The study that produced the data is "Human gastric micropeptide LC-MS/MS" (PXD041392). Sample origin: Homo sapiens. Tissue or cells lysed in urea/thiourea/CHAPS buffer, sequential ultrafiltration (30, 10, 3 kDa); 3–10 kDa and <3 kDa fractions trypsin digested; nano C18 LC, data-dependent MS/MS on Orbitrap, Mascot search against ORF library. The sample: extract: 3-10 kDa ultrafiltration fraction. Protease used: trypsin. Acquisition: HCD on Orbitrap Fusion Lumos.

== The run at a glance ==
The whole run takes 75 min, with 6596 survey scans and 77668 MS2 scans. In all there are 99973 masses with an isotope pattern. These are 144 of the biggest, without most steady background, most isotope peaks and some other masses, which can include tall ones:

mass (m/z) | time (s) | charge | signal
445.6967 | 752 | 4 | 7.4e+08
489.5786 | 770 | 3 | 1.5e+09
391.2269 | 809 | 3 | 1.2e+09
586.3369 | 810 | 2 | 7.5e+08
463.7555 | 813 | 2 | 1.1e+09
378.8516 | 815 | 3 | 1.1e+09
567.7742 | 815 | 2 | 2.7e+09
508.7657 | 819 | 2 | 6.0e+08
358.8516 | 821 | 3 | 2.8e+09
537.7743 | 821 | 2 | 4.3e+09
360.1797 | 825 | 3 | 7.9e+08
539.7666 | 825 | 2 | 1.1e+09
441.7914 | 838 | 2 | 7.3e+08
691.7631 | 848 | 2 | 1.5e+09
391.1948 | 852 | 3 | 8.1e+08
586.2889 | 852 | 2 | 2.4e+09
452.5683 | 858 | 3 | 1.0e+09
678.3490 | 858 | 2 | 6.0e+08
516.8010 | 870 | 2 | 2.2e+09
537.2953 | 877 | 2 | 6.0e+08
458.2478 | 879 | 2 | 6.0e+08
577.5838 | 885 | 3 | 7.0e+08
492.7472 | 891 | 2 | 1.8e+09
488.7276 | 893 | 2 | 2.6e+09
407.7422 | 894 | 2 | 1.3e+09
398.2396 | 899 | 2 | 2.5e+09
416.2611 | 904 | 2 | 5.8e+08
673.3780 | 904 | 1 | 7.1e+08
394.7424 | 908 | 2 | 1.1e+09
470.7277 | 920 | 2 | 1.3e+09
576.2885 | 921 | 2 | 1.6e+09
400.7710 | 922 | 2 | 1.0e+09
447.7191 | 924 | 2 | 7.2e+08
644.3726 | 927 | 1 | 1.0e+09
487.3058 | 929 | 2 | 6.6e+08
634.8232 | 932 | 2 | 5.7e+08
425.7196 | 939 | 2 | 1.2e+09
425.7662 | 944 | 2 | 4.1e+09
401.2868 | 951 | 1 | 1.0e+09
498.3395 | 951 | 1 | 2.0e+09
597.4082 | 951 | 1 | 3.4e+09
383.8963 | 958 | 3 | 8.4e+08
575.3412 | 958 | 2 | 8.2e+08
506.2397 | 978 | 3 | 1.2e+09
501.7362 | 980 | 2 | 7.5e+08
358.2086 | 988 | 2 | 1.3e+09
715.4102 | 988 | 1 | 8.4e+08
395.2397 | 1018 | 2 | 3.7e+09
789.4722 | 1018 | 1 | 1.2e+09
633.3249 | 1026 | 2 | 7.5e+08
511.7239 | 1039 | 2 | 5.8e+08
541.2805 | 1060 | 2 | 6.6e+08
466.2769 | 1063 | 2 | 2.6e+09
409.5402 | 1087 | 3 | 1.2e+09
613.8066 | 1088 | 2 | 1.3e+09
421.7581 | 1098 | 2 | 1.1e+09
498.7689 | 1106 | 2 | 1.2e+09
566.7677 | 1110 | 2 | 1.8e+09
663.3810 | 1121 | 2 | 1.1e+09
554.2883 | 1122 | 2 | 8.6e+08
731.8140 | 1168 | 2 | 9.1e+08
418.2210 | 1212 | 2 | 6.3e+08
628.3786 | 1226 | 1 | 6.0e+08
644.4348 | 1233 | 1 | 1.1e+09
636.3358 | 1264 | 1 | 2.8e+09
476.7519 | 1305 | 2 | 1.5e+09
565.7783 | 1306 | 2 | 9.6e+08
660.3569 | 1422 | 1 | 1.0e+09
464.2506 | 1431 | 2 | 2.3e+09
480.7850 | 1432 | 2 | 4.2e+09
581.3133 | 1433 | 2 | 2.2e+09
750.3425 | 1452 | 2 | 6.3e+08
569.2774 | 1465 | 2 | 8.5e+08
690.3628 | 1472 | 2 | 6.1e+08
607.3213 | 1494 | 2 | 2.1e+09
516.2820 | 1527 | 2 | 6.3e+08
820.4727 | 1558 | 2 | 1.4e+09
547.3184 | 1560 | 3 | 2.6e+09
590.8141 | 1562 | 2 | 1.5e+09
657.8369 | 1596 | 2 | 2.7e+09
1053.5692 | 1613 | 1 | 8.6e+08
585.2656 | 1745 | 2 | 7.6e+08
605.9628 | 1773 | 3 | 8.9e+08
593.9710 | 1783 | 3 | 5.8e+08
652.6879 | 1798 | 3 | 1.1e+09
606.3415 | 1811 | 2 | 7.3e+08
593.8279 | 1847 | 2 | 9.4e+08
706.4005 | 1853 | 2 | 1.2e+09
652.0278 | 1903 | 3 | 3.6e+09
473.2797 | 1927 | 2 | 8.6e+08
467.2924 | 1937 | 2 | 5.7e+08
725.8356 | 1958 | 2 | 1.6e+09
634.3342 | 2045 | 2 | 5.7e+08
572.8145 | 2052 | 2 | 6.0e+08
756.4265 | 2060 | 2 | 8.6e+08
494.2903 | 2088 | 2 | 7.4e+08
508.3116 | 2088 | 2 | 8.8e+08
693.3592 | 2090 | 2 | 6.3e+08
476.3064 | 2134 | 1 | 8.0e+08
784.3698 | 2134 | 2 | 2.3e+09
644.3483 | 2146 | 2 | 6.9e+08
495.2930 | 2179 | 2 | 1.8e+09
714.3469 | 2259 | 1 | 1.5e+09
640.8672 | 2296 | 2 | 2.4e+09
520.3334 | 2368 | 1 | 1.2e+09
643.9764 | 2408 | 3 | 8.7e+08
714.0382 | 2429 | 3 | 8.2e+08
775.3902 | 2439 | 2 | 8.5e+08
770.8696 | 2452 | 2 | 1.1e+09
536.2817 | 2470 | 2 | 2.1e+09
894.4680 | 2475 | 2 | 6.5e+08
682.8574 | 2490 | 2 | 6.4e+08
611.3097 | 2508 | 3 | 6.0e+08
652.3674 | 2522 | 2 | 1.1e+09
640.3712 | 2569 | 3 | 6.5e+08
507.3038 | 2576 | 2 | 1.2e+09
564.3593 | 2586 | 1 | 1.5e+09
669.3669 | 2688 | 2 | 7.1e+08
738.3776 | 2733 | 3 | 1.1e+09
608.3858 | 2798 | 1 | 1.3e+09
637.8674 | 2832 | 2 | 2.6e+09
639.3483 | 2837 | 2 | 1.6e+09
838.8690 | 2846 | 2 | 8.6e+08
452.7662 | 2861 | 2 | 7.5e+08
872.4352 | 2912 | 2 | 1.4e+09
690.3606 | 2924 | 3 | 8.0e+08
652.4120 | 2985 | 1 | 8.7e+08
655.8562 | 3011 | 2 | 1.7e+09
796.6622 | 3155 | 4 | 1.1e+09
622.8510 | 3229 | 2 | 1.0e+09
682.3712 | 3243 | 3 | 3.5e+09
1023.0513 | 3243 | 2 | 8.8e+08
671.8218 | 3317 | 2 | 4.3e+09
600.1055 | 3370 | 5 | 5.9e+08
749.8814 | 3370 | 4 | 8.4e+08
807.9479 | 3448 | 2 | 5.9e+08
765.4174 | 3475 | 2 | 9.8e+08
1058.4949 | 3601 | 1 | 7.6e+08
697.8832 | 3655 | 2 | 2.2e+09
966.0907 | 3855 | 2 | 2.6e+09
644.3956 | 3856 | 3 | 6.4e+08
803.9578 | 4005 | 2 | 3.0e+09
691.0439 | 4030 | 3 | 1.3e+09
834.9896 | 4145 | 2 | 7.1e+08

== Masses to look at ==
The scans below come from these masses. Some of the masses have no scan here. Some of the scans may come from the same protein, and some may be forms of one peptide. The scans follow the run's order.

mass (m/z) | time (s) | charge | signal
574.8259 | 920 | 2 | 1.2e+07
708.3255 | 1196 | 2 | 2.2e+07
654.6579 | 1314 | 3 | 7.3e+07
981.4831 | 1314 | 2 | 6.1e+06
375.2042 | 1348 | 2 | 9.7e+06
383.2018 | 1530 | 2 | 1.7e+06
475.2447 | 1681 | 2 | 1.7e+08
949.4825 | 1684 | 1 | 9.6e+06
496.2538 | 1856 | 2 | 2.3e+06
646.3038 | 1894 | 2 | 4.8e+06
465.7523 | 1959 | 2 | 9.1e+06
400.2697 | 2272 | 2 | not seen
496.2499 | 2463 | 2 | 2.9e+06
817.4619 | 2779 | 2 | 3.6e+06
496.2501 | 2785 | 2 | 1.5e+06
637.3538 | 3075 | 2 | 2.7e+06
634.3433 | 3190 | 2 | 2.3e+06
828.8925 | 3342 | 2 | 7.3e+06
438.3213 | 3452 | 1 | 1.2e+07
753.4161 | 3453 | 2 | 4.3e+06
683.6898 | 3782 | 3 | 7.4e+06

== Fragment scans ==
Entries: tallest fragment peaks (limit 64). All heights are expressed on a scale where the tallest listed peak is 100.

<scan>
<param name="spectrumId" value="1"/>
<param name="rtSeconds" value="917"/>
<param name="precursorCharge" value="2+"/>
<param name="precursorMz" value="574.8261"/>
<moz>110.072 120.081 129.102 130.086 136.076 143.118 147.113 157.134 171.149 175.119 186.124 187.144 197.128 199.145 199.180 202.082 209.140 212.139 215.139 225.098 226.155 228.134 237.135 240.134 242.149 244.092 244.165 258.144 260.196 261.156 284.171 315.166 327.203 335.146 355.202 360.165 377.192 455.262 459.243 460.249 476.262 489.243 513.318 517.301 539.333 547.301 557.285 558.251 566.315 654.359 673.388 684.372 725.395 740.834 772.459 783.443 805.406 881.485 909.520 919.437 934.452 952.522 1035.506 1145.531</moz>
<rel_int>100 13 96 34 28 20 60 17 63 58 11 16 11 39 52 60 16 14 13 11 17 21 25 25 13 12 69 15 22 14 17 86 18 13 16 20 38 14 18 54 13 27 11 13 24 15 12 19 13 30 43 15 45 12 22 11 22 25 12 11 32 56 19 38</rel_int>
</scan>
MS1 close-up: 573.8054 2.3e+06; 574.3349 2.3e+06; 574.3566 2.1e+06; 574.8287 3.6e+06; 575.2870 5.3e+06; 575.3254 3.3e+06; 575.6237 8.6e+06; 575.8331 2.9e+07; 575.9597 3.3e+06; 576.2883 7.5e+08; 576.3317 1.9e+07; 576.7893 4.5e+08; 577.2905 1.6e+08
Rank 1: [Delta:H(2)C(2)]-VNHVTLSQPK
Posterior probability: 0.85
Alternatives: something unlisted (prob. 0.15)
From: Beta-2-microglobulin (B2M, P61769)
Labelled peaks: 147.113 is y1, 244.165 is y2, 673.388 is y6, 772.459 is y7, 909.520 is y8, 455.262 is y8²⁺, 240.134 is b2, 377.192 is b3, 476.262 is b4, 129.102 is y1-H2O, 130.086 is y1-NH3, 226.155 is y2-H2O, 355.202 is y3-NH3, 360.165 is b3-NH3, 212.139 is a2, 566.315 is prec-NH3²⁺, 110.072 is Imm-H

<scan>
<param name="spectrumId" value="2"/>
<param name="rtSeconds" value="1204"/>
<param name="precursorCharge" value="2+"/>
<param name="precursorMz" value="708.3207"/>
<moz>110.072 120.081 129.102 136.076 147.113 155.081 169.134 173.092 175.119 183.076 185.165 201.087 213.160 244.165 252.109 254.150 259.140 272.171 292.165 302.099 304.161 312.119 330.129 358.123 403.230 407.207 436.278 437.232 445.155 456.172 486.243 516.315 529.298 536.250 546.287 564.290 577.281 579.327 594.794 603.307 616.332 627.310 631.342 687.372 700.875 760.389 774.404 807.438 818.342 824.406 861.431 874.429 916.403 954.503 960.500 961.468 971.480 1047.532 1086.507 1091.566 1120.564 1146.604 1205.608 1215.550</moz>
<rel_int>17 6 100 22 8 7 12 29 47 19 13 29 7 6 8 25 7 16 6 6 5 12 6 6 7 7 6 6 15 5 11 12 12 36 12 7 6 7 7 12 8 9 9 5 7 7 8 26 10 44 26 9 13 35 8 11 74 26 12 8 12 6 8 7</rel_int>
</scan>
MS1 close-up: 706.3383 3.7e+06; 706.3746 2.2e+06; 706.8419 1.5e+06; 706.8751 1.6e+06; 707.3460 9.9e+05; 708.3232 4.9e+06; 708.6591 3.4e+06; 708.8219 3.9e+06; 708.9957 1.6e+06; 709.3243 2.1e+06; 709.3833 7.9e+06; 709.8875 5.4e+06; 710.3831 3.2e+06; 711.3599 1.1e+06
Rank 1: [Delta:H(2)C(2)]-SSEDPNEDIVER
Posterior probability: 0.85
Alternatives: something unlisted (prob. 0.15)
From: Immunoglobulin J chain (JCHAIN, P01591)
Labelled peaks: 175.119 is y1, 304.161 is y2, 403.230 is y3, 516.315 is y4, 631.342 is y5, 760.389 is y6, 874.429 is y7, 971.480 is y8, 486.243 is y8²⁺, 1086.507 is y9, 1215.550 is y10, 201.087 is b2, 330.129 is b3, 445.155 is b4, 183.076 is b2-H2O, 312.119 is b3-H2O, 173.092 is a2, 456.172 is EDPN internal

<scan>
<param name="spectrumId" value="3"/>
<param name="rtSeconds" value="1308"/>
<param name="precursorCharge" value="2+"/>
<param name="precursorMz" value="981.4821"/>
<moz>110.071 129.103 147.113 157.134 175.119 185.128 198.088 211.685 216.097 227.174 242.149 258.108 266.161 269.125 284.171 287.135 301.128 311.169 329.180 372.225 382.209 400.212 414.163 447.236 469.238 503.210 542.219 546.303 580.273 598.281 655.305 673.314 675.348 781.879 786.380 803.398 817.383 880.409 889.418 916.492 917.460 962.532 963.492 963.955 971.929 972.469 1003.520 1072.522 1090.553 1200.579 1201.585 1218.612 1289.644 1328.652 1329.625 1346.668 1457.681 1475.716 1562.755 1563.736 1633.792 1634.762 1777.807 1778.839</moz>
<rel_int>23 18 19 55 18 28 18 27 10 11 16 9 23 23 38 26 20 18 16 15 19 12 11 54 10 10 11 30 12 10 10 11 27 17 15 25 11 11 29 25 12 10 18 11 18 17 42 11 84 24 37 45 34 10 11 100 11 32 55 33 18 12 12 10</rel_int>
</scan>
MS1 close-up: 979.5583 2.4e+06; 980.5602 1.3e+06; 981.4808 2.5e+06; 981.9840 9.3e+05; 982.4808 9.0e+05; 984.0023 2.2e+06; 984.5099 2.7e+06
Rank 1: AIGSASEGAQSSLQEVYHK
Posterior probability: 0.99
From: Proteasome subunit alpha type-5 (PSMA5, P28066)
Labelled peaks: 147.113 is y1, 284.171 is y2, 447.236 is y3, 546.303 is y4, 675.348 is y5, 803.398 is y6, 916.492 is y7, 1003.520 is y8, 1090.553 is y9, 1218.612 is y10, 1289.644 is y11, 1346.668 is y12, 1475.716 is y13, 1562.755 is y14, 781.879 is y14²⁺, 1633.792 is y15, 817.383 is y15²⁺, 1777.807 is y17, 889.418 is y17²⁺, 185.128 is b2, 242.149 is b3, 329.180 is b4, 400.212 is b5, 673.314 is b8, 129.103 is y1-H2O, 266.161 is y2-H2O, 786.380 is y6-NH3, 1072.522 is y9-H2O, 1200.579 is y10-H2O, 1201.585 is y10-NH3, 1328.652 is y12-H2O, 1329.625 is y12-NH3, 1457.681 is y13-H2O, 880.409 is y17-H2O²⁺, 311.169 is b4-H2O, 382.209 is b5-H2O, 469.238 is b6-H2O, 598.281 is b7-H2O, 655.305 is b8-H2O, 157.134 is a2, 372.225 is a5, 972.469 is prec-H2O²⁺, 198.088 is QS-H2O internal, 216.097 is QS internal, 258.108 is QE internal, 269.125 is AQS-H2O internal, 287.135 is AQS internal, 301.128 is YH internal, 110.071 is Imm-H

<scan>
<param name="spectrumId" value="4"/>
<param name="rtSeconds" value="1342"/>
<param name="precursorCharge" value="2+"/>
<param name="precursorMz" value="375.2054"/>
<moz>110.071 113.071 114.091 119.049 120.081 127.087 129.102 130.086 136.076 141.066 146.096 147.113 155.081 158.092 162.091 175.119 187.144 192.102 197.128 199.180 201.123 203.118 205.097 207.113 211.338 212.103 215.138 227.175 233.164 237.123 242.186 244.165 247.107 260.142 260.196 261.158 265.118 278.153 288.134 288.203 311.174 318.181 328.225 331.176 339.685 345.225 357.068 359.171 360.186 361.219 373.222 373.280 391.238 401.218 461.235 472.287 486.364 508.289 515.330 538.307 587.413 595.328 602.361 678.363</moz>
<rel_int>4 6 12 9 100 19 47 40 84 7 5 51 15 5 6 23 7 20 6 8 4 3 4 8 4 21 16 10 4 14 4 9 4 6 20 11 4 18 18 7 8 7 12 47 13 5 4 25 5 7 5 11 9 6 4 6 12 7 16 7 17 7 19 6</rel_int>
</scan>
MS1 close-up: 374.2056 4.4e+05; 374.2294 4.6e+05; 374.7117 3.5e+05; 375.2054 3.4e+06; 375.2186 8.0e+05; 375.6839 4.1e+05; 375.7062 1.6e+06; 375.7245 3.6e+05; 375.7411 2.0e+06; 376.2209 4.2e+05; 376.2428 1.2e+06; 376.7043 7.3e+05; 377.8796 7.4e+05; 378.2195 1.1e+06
Rank 1: no peptide assigned

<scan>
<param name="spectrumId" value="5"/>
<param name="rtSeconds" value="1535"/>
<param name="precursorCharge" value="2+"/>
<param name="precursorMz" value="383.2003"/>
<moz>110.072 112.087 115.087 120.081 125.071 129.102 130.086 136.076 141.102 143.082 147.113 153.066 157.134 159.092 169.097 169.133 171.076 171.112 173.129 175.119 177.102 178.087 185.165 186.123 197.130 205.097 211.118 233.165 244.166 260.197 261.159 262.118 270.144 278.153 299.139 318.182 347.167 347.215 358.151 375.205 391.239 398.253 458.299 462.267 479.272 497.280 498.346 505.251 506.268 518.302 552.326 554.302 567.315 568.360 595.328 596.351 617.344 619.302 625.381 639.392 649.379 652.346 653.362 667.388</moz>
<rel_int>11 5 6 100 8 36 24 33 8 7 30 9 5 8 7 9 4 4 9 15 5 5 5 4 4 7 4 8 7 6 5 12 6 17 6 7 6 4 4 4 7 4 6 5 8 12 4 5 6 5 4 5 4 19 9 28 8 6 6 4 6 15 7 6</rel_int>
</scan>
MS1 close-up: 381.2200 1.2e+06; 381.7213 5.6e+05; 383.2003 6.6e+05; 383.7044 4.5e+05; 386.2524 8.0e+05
Rank 1: [Acetyl]-AGGFLMK
Posterior probability: 0.85
Alternatives: something unlisted (prob. 0.15)
From: Phosphoglycerate kinase 1 (PGK1, P00558)
Labelled peaks: 147.113 is y1, 278.153 is y2, 391.239 is y3, 595.328 is y5, 652.346 is y6, 171.076 is b2, 129.102 is y1-H2O, 130.086 is y1-NH3, 153.066 is b2-H2O, 143.082 is a2, 262.118 is GGF internal, 318.182 is GFL internal, 375.205 is GGFL internal, 120.081 is Imm-F

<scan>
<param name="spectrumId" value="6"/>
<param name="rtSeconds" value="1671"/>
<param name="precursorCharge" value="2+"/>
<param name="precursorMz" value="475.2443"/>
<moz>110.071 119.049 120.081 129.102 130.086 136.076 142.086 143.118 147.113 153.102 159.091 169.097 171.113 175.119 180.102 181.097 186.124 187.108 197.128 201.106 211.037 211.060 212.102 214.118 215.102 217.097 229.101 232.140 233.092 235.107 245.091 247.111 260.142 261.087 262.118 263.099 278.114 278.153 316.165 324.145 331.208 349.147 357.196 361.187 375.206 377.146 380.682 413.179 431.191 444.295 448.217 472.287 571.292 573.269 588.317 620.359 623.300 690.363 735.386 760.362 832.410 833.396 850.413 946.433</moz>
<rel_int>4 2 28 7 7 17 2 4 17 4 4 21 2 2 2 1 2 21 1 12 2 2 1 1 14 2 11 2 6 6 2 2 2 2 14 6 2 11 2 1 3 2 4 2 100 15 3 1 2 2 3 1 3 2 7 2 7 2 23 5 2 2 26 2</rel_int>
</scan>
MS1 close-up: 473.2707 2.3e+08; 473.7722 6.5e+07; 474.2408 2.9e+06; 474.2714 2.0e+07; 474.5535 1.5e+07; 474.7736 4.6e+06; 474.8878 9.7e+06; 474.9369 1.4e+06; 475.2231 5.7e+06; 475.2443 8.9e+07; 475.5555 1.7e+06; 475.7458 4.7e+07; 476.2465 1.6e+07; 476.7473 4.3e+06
Rank 1: VDFNVPMK
Posterior probability: 0.99
From: Phosphoglycerate kinase 1 (PGK1, P00558) (or a close relative)
Labelled peaks: 147.113 is y1, 278.153 is y2, 375.206 is y3, 588.317 is y5, 735.386 is y6, 850.413 is y7, 215.102 is b2, 129.102 is y1-H2O, 130.086 is y1-NH3, 260.142 is y2-H2O, 357.196 is y3-H2O, 571.292 is y5-NH3, 832.410 is y7-H2O, 187.108 is a2, 186.124 is NV-CO internal, 197.128 is VP internal, 201.106 is PM-CO internal, 214.118 is NV internal, 229.101 is PM internal, 262.118 is FN internal, 361.187 is FNV internal, 377.146 is DFN internal, 120.081 is Imm-F

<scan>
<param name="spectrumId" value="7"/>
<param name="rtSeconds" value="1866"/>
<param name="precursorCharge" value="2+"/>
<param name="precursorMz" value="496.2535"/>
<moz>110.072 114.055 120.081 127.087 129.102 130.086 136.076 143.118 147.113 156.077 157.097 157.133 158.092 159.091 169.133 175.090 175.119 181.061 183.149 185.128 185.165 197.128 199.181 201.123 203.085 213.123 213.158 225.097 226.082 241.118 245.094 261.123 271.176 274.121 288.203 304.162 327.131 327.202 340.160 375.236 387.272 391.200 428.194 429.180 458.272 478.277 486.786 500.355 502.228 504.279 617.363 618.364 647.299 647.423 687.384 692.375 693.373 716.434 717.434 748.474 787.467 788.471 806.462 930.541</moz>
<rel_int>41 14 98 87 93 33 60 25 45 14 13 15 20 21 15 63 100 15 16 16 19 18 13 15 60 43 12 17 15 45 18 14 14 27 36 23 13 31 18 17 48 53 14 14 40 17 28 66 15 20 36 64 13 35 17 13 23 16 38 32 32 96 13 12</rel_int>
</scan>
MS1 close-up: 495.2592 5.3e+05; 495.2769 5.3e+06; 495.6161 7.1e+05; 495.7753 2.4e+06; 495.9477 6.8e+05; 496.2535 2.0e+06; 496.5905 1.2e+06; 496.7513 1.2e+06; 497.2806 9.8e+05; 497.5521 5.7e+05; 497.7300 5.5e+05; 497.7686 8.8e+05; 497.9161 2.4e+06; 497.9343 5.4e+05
Rank 1: [Delta:H(2)C(2)]-VDFNVPM[Oxidation]K
Posterior probability: 0.40
Alternatives: something unlisted (prob. 0.60)
From: Phosphoglycerate kinase 1 (PGK1, P00558) (or a close relative), if the peptide is right
Labelled peaks: 147.113 is y1, 391.200 is y3, 241.118 is b2, 502.228 is b4, 129.102 is y1-H2O, 130.086 is y1-NH3, 327.202 is y3-CH4SO, 687.384 is y6-CH4SO, 213.123 is a2, 120.081 is Imm-F

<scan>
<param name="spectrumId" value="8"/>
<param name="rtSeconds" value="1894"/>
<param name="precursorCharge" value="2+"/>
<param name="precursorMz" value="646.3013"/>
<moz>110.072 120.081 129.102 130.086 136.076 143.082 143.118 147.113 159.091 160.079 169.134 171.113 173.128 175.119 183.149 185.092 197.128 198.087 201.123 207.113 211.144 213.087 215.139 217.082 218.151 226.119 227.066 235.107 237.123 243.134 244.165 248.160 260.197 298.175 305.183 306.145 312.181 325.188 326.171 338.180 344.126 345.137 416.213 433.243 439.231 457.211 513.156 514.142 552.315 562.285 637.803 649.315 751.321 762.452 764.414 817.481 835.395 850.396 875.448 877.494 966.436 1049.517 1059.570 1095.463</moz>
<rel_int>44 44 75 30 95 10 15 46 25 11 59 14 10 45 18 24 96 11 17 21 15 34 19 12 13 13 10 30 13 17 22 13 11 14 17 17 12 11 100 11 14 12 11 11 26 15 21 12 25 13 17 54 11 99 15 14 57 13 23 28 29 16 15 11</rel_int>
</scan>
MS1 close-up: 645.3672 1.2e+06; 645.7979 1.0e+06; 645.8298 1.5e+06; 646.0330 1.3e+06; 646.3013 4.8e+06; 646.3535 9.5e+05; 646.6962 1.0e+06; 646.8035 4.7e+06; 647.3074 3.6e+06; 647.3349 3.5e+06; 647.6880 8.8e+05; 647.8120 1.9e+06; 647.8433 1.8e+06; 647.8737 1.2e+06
Rank 1: [Delta:H(2)C(2)]-LGEMWSEQSAK
Posterior probability: 0.90
From: High mobility group protein B2 (HMGB2, P26583)
Labelled peaks: 147.113 is y1, 218.151 is y2, 305.183 is y3, 433.243 is y4, 562.285 is y5, 649.315 is y6, 835.395 is y7, 966.436 is y8, 197.128 is b2, 326.171 is b3, 457.211 is b4, 129.102 is y1-H2O, 130.086 is y1-NH3, 201.123 is y2-NH3, 416.213 is y4-NH3, 169.134 is a2, 298.175 is a3, 159.091 is Imm-W

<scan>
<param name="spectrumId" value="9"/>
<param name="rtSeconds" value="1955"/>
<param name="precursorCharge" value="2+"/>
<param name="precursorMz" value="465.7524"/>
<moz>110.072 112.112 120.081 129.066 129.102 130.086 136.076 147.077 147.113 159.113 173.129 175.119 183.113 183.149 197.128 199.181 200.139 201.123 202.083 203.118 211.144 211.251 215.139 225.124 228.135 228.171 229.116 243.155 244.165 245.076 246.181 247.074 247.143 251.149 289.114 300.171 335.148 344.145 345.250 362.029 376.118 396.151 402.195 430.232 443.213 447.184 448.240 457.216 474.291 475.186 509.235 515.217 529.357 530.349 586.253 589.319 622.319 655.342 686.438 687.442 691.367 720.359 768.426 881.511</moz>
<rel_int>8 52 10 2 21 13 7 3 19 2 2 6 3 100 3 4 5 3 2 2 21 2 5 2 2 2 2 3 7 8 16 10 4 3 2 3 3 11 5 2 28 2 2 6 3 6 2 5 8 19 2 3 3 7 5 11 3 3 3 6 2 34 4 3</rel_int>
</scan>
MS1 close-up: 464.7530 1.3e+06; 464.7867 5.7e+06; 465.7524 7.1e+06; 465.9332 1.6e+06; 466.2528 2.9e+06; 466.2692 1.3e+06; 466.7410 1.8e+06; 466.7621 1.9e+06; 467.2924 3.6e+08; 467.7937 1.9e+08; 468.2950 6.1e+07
Rank 1: [Delta:H(2)C(2)]-ALMDEVVK
Posterior probability: 0.85
Alternatives: something unlisted (prob. 0.15)
From: Phosphoglycerate kinase 1 (PGK1, P00558)
Labelled peaks: 147.113 is y1, 246.181 is y2, 345.250 is y3, 474.291 is y4, 589.319 is y5, 720.359 is y6, 211.144 is b2, 457.216 is b4, 586.253 is b5, 129.102 is y1-H2O, 130.086 is y1-NH3, 228.171 is y2-H2O, 183.149 is a2, 201.123 is EV-CO internal, 229.116 is EV internal, 245.076 is DE internal, 247.074 is MD internal, 344.145 is DEV internal, 376.118 is MDE internal, 443.213 is DEVV internal, 475.186 is MDEV internal

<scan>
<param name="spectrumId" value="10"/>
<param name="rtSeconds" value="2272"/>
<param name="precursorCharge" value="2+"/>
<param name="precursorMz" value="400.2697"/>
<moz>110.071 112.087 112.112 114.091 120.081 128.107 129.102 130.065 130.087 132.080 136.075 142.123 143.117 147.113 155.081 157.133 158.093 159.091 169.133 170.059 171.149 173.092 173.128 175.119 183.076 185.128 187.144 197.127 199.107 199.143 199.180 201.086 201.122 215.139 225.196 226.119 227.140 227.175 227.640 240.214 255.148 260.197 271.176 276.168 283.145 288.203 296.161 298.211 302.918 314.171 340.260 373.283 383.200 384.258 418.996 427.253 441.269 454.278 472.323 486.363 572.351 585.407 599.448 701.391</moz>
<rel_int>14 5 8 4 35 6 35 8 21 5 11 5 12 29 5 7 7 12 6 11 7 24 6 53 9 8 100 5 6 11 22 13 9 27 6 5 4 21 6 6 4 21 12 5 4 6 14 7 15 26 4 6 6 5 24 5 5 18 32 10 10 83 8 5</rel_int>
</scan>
Rank 1: AEIILLK
Posterior probability: 0.65
Alternatives: [Delta:H(2)C(2)]-SSLIILK (prob. 0.10); something unlisted (prob. 0.25)
Labelled peaks, taking the likeliest candidate: 147.113 is y1, 260.197 is y2, 373.283 is y3, 486.363 is y4, 599.448 is y5, 201.086 is b2, 314.171 is b3, 427.253 is b4, 129.102 is y1-H2O, 130.087 is y1-NH3, 183.076 is b2-H2O, 296.161 is b3-H2O, 173.092 is a2

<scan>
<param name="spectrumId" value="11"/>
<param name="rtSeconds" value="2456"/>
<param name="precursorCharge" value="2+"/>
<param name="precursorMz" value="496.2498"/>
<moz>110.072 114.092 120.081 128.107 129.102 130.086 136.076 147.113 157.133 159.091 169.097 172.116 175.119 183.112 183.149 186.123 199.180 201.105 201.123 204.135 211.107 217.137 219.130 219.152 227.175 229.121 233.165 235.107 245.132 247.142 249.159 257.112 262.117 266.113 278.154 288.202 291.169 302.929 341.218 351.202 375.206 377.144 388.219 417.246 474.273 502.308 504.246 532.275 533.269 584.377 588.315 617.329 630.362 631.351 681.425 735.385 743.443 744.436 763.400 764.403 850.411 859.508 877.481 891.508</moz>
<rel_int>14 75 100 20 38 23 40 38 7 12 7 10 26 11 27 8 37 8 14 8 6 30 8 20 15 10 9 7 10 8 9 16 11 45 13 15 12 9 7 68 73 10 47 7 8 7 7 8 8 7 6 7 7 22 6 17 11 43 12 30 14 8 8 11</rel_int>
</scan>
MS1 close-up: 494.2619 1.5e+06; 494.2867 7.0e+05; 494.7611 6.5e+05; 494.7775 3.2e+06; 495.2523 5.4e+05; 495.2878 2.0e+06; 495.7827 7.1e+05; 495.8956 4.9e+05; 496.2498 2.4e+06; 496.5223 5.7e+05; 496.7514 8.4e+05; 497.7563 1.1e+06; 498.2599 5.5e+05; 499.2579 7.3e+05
Against scan 6, the neutral mass is about 42.01 Da heavier. The peaks in common include that scan's y1, y2, y3, y5, y6 and y7. Moved by the same mass: that scan's b2 to 257.112.
Rank 1: [Acetyl]-VDFNVPMK
Posterior probability: 0.90
From: Phosphoglycerate kinase 1 (PGK1, P00558) (or a close relative)
Labelled peaks: 147.113 is y1, 278.154 is y2, 375.206 is y3, 474.273 is y4, 588.315 is y5, 735.385 is y6, 850.411 is y7, 257.112 is b2, 129.102 is y1-H2O, 130.086 is y1-NH3, 114.092 is a1, 229.121 is a2, 377.144 is DFN internal, 120.081 is Imm-F

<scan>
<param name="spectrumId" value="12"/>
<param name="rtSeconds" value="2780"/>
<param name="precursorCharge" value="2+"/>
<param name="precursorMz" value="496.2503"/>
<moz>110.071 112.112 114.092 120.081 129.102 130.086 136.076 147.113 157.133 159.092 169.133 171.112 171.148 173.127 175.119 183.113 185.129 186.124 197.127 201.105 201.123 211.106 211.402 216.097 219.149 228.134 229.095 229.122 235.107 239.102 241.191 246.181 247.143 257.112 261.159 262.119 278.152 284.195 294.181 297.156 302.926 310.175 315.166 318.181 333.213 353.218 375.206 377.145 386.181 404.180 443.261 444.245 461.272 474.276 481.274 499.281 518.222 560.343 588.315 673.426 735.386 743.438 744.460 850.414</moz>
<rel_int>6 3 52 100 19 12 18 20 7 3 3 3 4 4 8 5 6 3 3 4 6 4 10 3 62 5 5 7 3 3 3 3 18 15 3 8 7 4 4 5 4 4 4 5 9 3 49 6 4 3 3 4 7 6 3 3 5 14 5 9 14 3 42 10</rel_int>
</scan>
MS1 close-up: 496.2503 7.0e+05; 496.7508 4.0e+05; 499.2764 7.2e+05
Same precursor as scan 11, but 5 min later. The peaks in common include scan 11's b2, y1, y2, y3, y4, y5, y6 and y7.
Rank 1: [Acetyl]-VDFNVPMK
Posterior probability: 0.90
From: Phosphoglycerate kinase 1 (PGK1, P00558) (or a close relative)
Labelled peaks: 147.113 is y1, 278.152 is y2, 375.206 is y3, 474.276 is y4, 588.315 is y5, 735.386 is y6, 850.414 is y7, 257.112 is b2, 404.180 is b3, 518.222 is b4, 129.102 is y1-H2O, 130.086 is y1-NH3, 239.102 is b2-H2O, 114.092 is a1, 229.122 is a2, 169.133 is VP-CO internal, 197.127 is VP internal, 262.119 is FN internal, 377.145 is DFN internal, 120.081 is Imm-F

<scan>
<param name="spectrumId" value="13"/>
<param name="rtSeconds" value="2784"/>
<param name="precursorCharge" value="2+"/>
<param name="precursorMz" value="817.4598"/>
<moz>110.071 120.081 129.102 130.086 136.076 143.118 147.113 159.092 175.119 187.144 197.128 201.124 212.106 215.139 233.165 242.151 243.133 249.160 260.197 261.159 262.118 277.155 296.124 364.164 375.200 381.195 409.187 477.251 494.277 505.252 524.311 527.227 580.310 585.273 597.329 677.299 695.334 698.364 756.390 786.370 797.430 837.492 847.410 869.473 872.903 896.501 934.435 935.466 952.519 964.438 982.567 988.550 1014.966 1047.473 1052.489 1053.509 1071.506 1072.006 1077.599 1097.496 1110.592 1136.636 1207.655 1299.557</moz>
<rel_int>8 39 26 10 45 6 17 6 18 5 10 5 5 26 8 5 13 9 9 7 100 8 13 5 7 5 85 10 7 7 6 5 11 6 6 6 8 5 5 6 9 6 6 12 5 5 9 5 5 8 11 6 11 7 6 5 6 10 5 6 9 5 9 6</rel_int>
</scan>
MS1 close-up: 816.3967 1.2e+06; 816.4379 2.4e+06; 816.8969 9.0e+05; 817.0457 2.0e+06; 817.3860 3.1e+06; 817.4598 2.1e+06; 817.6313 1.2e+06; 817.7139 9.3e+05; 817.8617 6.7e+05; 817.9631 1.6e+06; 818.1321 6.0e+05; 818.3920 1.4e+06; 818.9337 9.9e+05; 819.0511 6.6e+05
Rank 1: KGIQAEEILQTYLK
Posterior probability: 0.99
From: Guanylate-binding protein 1 (GBP1, P32455) (or a close relative)
Labelled peaks: 147.113 is y1, 260.197 is y2, 524.311 is y4, 1136.636 is y9, 1207.655 is y10, 756.390 is b7, 869.473 is b8, 982.567 is b9, 129.102 is y1-H2O, 130.086 is y1-NH3, 597.329 is b11-H2O²⁺, 136.076 is Imm-Y

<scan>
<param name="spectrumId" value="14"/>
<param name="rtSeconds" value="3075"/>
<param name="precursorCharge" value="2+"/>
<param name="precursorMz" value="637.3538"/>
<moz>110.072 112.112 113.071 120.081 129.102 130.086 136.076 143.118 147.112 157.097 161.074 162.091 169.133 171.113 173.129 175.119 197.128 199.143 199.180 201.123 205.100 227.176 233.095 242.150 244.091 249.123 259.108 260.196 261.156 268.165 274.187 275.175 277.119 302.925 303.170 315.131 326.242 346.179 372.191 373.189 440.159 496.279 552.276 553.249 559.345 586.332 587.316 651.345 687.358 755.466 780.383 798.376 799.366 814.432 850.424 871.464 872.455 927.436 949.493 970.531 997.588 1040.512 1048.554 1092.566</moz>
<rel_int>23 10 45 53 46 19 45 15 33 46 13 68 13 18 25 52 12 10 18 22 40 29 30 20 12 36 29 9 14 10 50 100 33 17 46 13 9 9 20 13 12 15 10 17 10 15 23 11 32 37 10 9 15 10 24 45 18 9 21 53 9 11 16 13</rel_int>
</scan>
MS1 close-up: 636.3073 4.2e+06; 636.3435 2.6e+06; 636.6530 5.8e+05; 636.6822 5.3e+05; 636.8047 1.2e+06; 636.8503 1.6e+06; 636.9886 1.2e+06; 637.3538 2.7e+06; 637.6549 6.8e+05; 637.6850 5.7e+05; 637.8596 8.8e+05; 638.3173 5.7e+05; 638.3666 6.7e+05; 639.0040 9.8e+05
Rank 1: [Delta:H(2)C(2)]-YSLEPVAVELK
Posterior probability: 0.85
Alternatives: something unlisted (prob. 0.15)
From: Phosphoglycerate kinase 1 (PGK1, P00558)
Labelled peaks: 147.112 is y1, 260.196 is y2, 559.345 is y5, 755.466 is y7, 997.588 is y9, 277.119 is b2, 129.102 is y1-H2O, 130.086 is y1-NH3, 259.108 is b2-H2O, 372.191 is b3-H2O, 162.091 is a1, 249.123 is a2, 268.165 is PVA internal, 496.279 is PVAVE internal, 136.076 is Imm-Y

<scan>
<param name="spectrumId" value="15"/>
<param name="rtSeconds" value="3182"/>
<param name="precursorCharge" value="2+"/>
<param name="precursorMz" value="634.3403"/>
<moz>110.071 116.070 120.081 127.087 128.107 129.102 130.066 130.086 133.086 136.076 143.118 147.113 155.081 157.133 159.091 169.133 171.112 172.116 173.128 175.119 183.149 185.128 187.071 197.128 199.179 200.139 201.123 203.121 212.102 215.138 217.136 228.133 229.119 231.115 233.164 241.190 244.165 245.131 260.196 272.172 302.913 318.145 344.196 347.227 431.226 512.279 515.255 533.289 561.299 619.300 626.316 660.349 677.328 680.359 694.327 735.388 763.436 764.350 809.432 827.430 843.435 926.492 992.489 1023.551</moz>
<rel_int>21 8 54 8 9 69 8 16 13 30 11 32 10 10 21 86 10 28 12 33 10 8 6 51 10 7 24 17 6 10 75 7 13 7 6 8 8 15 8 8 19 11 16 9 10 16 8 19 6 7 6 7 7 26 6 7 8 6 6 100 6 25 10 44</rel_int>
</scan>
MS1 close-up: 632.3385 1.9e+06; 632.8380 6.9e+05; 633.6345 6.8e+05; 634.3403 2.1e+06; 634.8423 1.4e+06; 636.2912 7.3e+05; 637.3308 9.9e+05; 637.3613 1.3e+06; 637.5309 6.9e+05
Rank 1: MLPVFFGESIK
Posterior probability: 0.99
From: Refilin-A (RFLNA, Q6ZTI6)
Labelled peaks: 147.113 is y1, 260.196 is y2, 347.227 is y3, 533.289 is y5, 680.359 is y6, 827.430 is y7, 926.492 is y8, 1023.551 is y9, 512.279 is y9²⁺, 245.131 is b2, 735.388 is b6, 129.102 is y1-H2O, 130.086 is y1-NH3, 217.136 is a2, 344.196 is PVF internal, 677.328 is PVFFGE internal, 120.081 is Imm-F

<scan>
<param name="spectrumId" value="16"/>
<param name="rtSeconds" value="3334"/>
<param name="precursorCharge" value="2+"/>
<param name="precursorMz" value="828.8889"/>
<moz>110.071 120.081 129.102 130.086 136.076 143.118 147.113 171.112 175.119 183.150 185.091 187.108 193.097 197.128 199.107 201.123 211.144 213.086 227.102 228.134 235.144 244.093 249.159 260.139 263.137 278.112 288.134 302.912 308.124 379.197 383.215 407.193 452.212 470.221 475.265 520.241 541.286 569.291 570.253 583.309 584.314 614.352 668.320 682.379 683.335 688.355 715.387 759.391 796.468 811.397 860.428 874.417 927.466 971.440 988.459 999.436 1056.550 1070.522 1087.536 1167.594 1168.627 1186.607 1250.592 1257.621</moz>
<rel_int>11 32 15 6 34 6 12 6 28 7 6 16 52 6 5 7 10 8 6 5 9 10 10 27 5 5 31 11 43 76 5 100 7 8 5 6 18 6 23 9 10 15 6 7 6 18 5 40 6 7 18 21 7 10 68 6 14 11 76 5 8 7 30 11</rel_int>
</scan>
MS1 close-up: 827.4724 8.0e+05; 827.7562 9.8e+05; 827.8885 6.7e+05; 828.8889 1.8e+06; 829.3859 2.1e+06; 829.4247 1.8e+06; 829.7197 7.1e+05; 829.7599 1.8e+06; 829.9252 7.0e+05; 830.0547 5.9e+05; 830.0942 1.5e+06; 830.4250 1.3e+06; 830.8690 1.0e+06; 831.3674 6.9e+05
Rank 1: LGDVYVNDAFGTAHR with a sodium ion in place of a proton (+21.982 Da); the site is not settled
Posterior probability: 0.90
From: Phosphoglycerate kinase 1 (PGK1, P00558) (or a close relative)
Labelled peaks: 175.119 is y1, 383.215 is y3, 541.286 is y5, 688.355 is y6, 759.391 is y7, 874.417 is y8, 988.459 is y9, 1087.536 is y10, 1250.592 is y11, 171.112 is b2, 308.124 is b3, 407.193 is b4, 570.253 is b5, 971.440 is y9-NH3, 143.118 is a2, 379.197 is a4, 235.144 is VY-CO internal, 263.137 is VY internal, 110.071 is Imm-H, 120.081 is Imm-F, 136.076 is Imm-Y

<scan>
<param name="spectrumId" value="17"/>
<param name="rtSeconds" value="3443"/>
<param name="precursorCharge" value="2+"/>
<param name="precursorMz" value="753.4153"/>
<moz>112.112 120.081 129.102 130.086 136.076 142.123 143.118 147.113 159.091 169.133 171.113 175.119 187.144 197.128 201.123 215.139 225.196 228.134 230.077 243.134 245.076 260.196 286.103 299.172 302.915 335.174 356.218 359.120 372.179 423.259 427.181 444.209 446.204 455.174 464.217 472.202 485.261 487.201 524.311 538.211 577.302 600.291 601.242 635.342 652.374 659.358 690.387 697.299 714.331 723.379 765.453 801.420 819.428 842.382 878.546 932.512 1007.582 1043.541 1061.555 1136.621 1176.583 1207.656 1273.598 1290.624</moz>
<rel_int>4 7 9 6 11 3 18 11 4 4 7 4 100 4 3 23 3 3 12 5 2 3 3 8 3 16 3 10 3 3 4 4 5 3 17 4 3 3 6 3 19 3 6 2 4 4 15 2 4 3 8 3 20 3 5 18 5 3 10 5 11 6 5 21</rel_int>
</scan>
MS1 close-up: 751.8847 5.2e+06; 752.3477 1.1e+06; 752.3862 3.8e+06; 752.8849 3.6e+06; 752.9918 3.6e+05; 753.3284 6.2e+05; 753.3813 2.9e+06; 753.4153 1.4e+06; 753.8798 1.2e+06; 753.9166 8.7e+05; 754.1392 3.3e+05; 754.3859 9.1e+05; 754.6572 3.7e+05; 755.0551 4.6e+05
Relative to scan 13, the neutral mass is about 128.09 Da lighter. The peaks in common include scan 13's y1, y2, y4, y9 and y10.
Rank 1: GIQAEEILQTYLK
Posterior probability: 0.99
From: Guanylate-binding protein 1 (GBP1, P32455) (or a close relative)
Labelled peaks: 147.113 is y1, 260.196 is y2, 423.259 is y3, 524.311 is y4, 652.374 is y5, 765.453 is y6, 878.546 is y7, 1007.582 is y8, 1136.621 is y9, 1207.656 is y10, 171.113 is b2, 299.172 is b3, 129.102 is y1-H2O, 130.086 is y1-NH3, 635.342 is y5-NH3, 659.358 is y11-H2O²⁺, 723.379 is b7-H2O, 143.118 is a2, 356.218 is EIL internal, 372.179 is EEI internal, 485.261 is EEIL internal, 136.076 is Imm-Y
Probably mixed in: TLNDELEIIEGMK (2+, m/z 752.88): 215.139 is b2, 335.174 is y3, 444.209 is b4, 464.217 is y4, 577.302 is y5, 690.387 is y6, 819.428 is y7, 932.512 is y8, 1061.555 is y9, 1176.583 is y10, 1290.624 is y11

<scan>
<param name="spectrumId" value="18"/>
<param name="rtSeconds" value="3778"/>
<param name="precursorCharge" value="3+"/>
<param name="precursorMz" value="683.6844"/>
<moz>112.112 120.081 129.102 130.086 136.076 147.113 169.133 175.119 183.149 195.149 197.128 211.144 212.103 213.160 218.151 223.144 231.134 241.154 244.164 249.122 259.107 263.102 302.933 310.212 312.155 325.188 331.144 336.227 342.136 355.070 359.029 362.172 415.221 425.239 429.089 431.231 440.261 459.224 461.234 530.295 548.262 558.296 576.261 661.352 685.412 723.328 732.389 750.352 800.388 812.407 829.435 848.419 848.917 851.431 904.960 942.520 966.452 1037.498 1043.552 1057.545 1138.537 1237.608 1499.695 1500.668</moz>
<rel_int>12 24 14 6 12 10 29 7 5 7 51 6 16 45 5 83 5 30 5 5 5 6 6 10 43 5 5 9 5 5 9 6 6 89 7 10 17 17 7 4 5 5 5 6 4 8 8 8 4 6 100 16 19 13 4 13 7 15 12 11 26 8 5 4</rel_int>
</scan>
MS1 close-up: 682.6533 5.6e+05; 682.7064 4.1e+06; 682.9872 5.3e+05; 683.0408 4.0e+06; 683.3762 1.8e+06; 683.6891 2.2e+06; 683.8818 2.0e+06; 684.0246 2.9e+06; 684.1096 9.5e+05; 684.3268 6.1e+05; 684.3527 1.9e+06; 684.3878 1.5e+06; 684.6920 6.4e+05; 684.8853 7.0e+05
Rank 1: [Delta:H(2)C(2)]-ITLPVDFVTADKFDENAK
Posterior probability: 0.80
Alternatives: something unlisted (prob. 0.20)
From: Phosphoglycerate kinase 1 (PGK1, P00558), if the peptide is right
Labelled peaks: 147.113 is y1, 218.151 is y2, 461.234 is y4, 576.261 is y5, 723.328 is y6, 362.172 is y6²⁺, 851.431 is y7, 966.452 is y8, 1037.498 is y9, 1138.537 is y10, 1237.608 is y11, 1499.695 is y13, 750.352 is y13²⁺, 848.419 is y15²⁺, 904.960 is y16²⁺, 241.154 is b2, 129.102 is y1-H2O, 130.086 is y1-NH3, 223.144 is b2-H2O, 336.227 is b3-H2O, 112.112 is a1, 213.160 is a2, 310.212 is LPV internal, 312.155 is PVD internal, 425.239 is LPVD internal, 459.224 is PVDF internal, 558.296 is PVDFV internal, 120.081 is Imm-F, 848.917 is y15²⁺ iso1

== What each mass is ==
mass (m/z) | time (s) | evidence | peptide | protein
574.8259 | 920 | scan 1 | [Delta:H(2)C(2)]-VNHVTLSQPK | B2M
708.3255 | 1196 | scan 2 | [Delta:H(2)C(2)]-SSEDPNEDIVER | JCHAIN
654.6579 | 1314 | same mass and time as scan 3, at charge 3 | AIGSASEGAQSSLQEVYHK | PSMA5
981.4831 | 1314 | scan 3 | AIGSASEGAQSSLQEVYHK | PSMA5
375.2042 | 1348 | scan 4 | unknown | -
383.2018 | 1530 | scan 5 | [Acetyl]-AGGFLMK | PGK1
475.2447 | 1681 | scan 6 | VDFNVPMK | PGK1 (or a close relative)
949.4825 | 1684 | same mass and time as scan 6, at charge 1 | VDFNVPMK | PGK1 (or a close relative)
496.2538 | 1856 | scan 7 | [Delta:H(2)C(2)]-VDFNVPM[Oxidation]K (only a guess) | PGK1 (or a close relative), if the peptide is right
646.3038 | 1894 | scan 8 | [Delta:H(2)C(2)]-LGEMWSEQSAK | HMGB2
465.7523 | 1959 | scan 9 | [Delta:H(2)C(2)]-ALMDEVVK | PGK1
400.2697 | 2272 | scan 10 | AEIILLK (uncertain) | -
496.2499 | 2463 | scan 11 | [Acetyl]-VDFNVPMK | PGK1 (or a close relative)
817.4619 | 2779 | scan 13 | KGIQAEEILQTYLK | GBP1 (or a close relative)
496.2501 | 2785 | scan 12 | [Acetyl]-VDFNVPMK | PGK1 (or a close relative)
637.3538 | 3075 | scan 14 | [Delta:H(2)C(2)]-YSLEPVAVELK | PGK1
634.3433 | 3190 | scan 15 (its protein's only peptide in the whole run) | MLPVFFGESIK | RFLNA (rests on one peptide)
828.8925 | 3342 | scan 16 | LGDVYVNDAFGTAHR, carrying a sodium ion in place of a proton (+21.982 Da) at an undetermined site | PGK1 (or a close relative)
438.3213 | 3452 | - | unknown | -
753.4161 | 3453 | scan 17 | GIQAEEILQTYLK | GBP1 (or a close relative)
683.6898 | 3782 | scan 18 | [Delta:H(2)C(2)]-ITLPVDFVTADKFDENAK (uncertain) | PGK1, if the peptide is right

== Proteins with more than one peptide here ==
- Scans 5, 6, 9, 11, 12, 14 and 16: 5 peptides of Phosphoglycerate kinase 1 (PGK1, P00558). These scans cover residues 23-30, 76-86, 157-171, 185-191 and 354-361 of its 417 residues. 2 of the peptides could also come from a close relative. Scans 7 and 18 may belong here too.
- Scans 13 and 17: 2 peptides of Guanylate-binding protein 1 (GBP1, P32455). These scans cover residues 453-466 of its 592 residues. Each could also come from a close relative.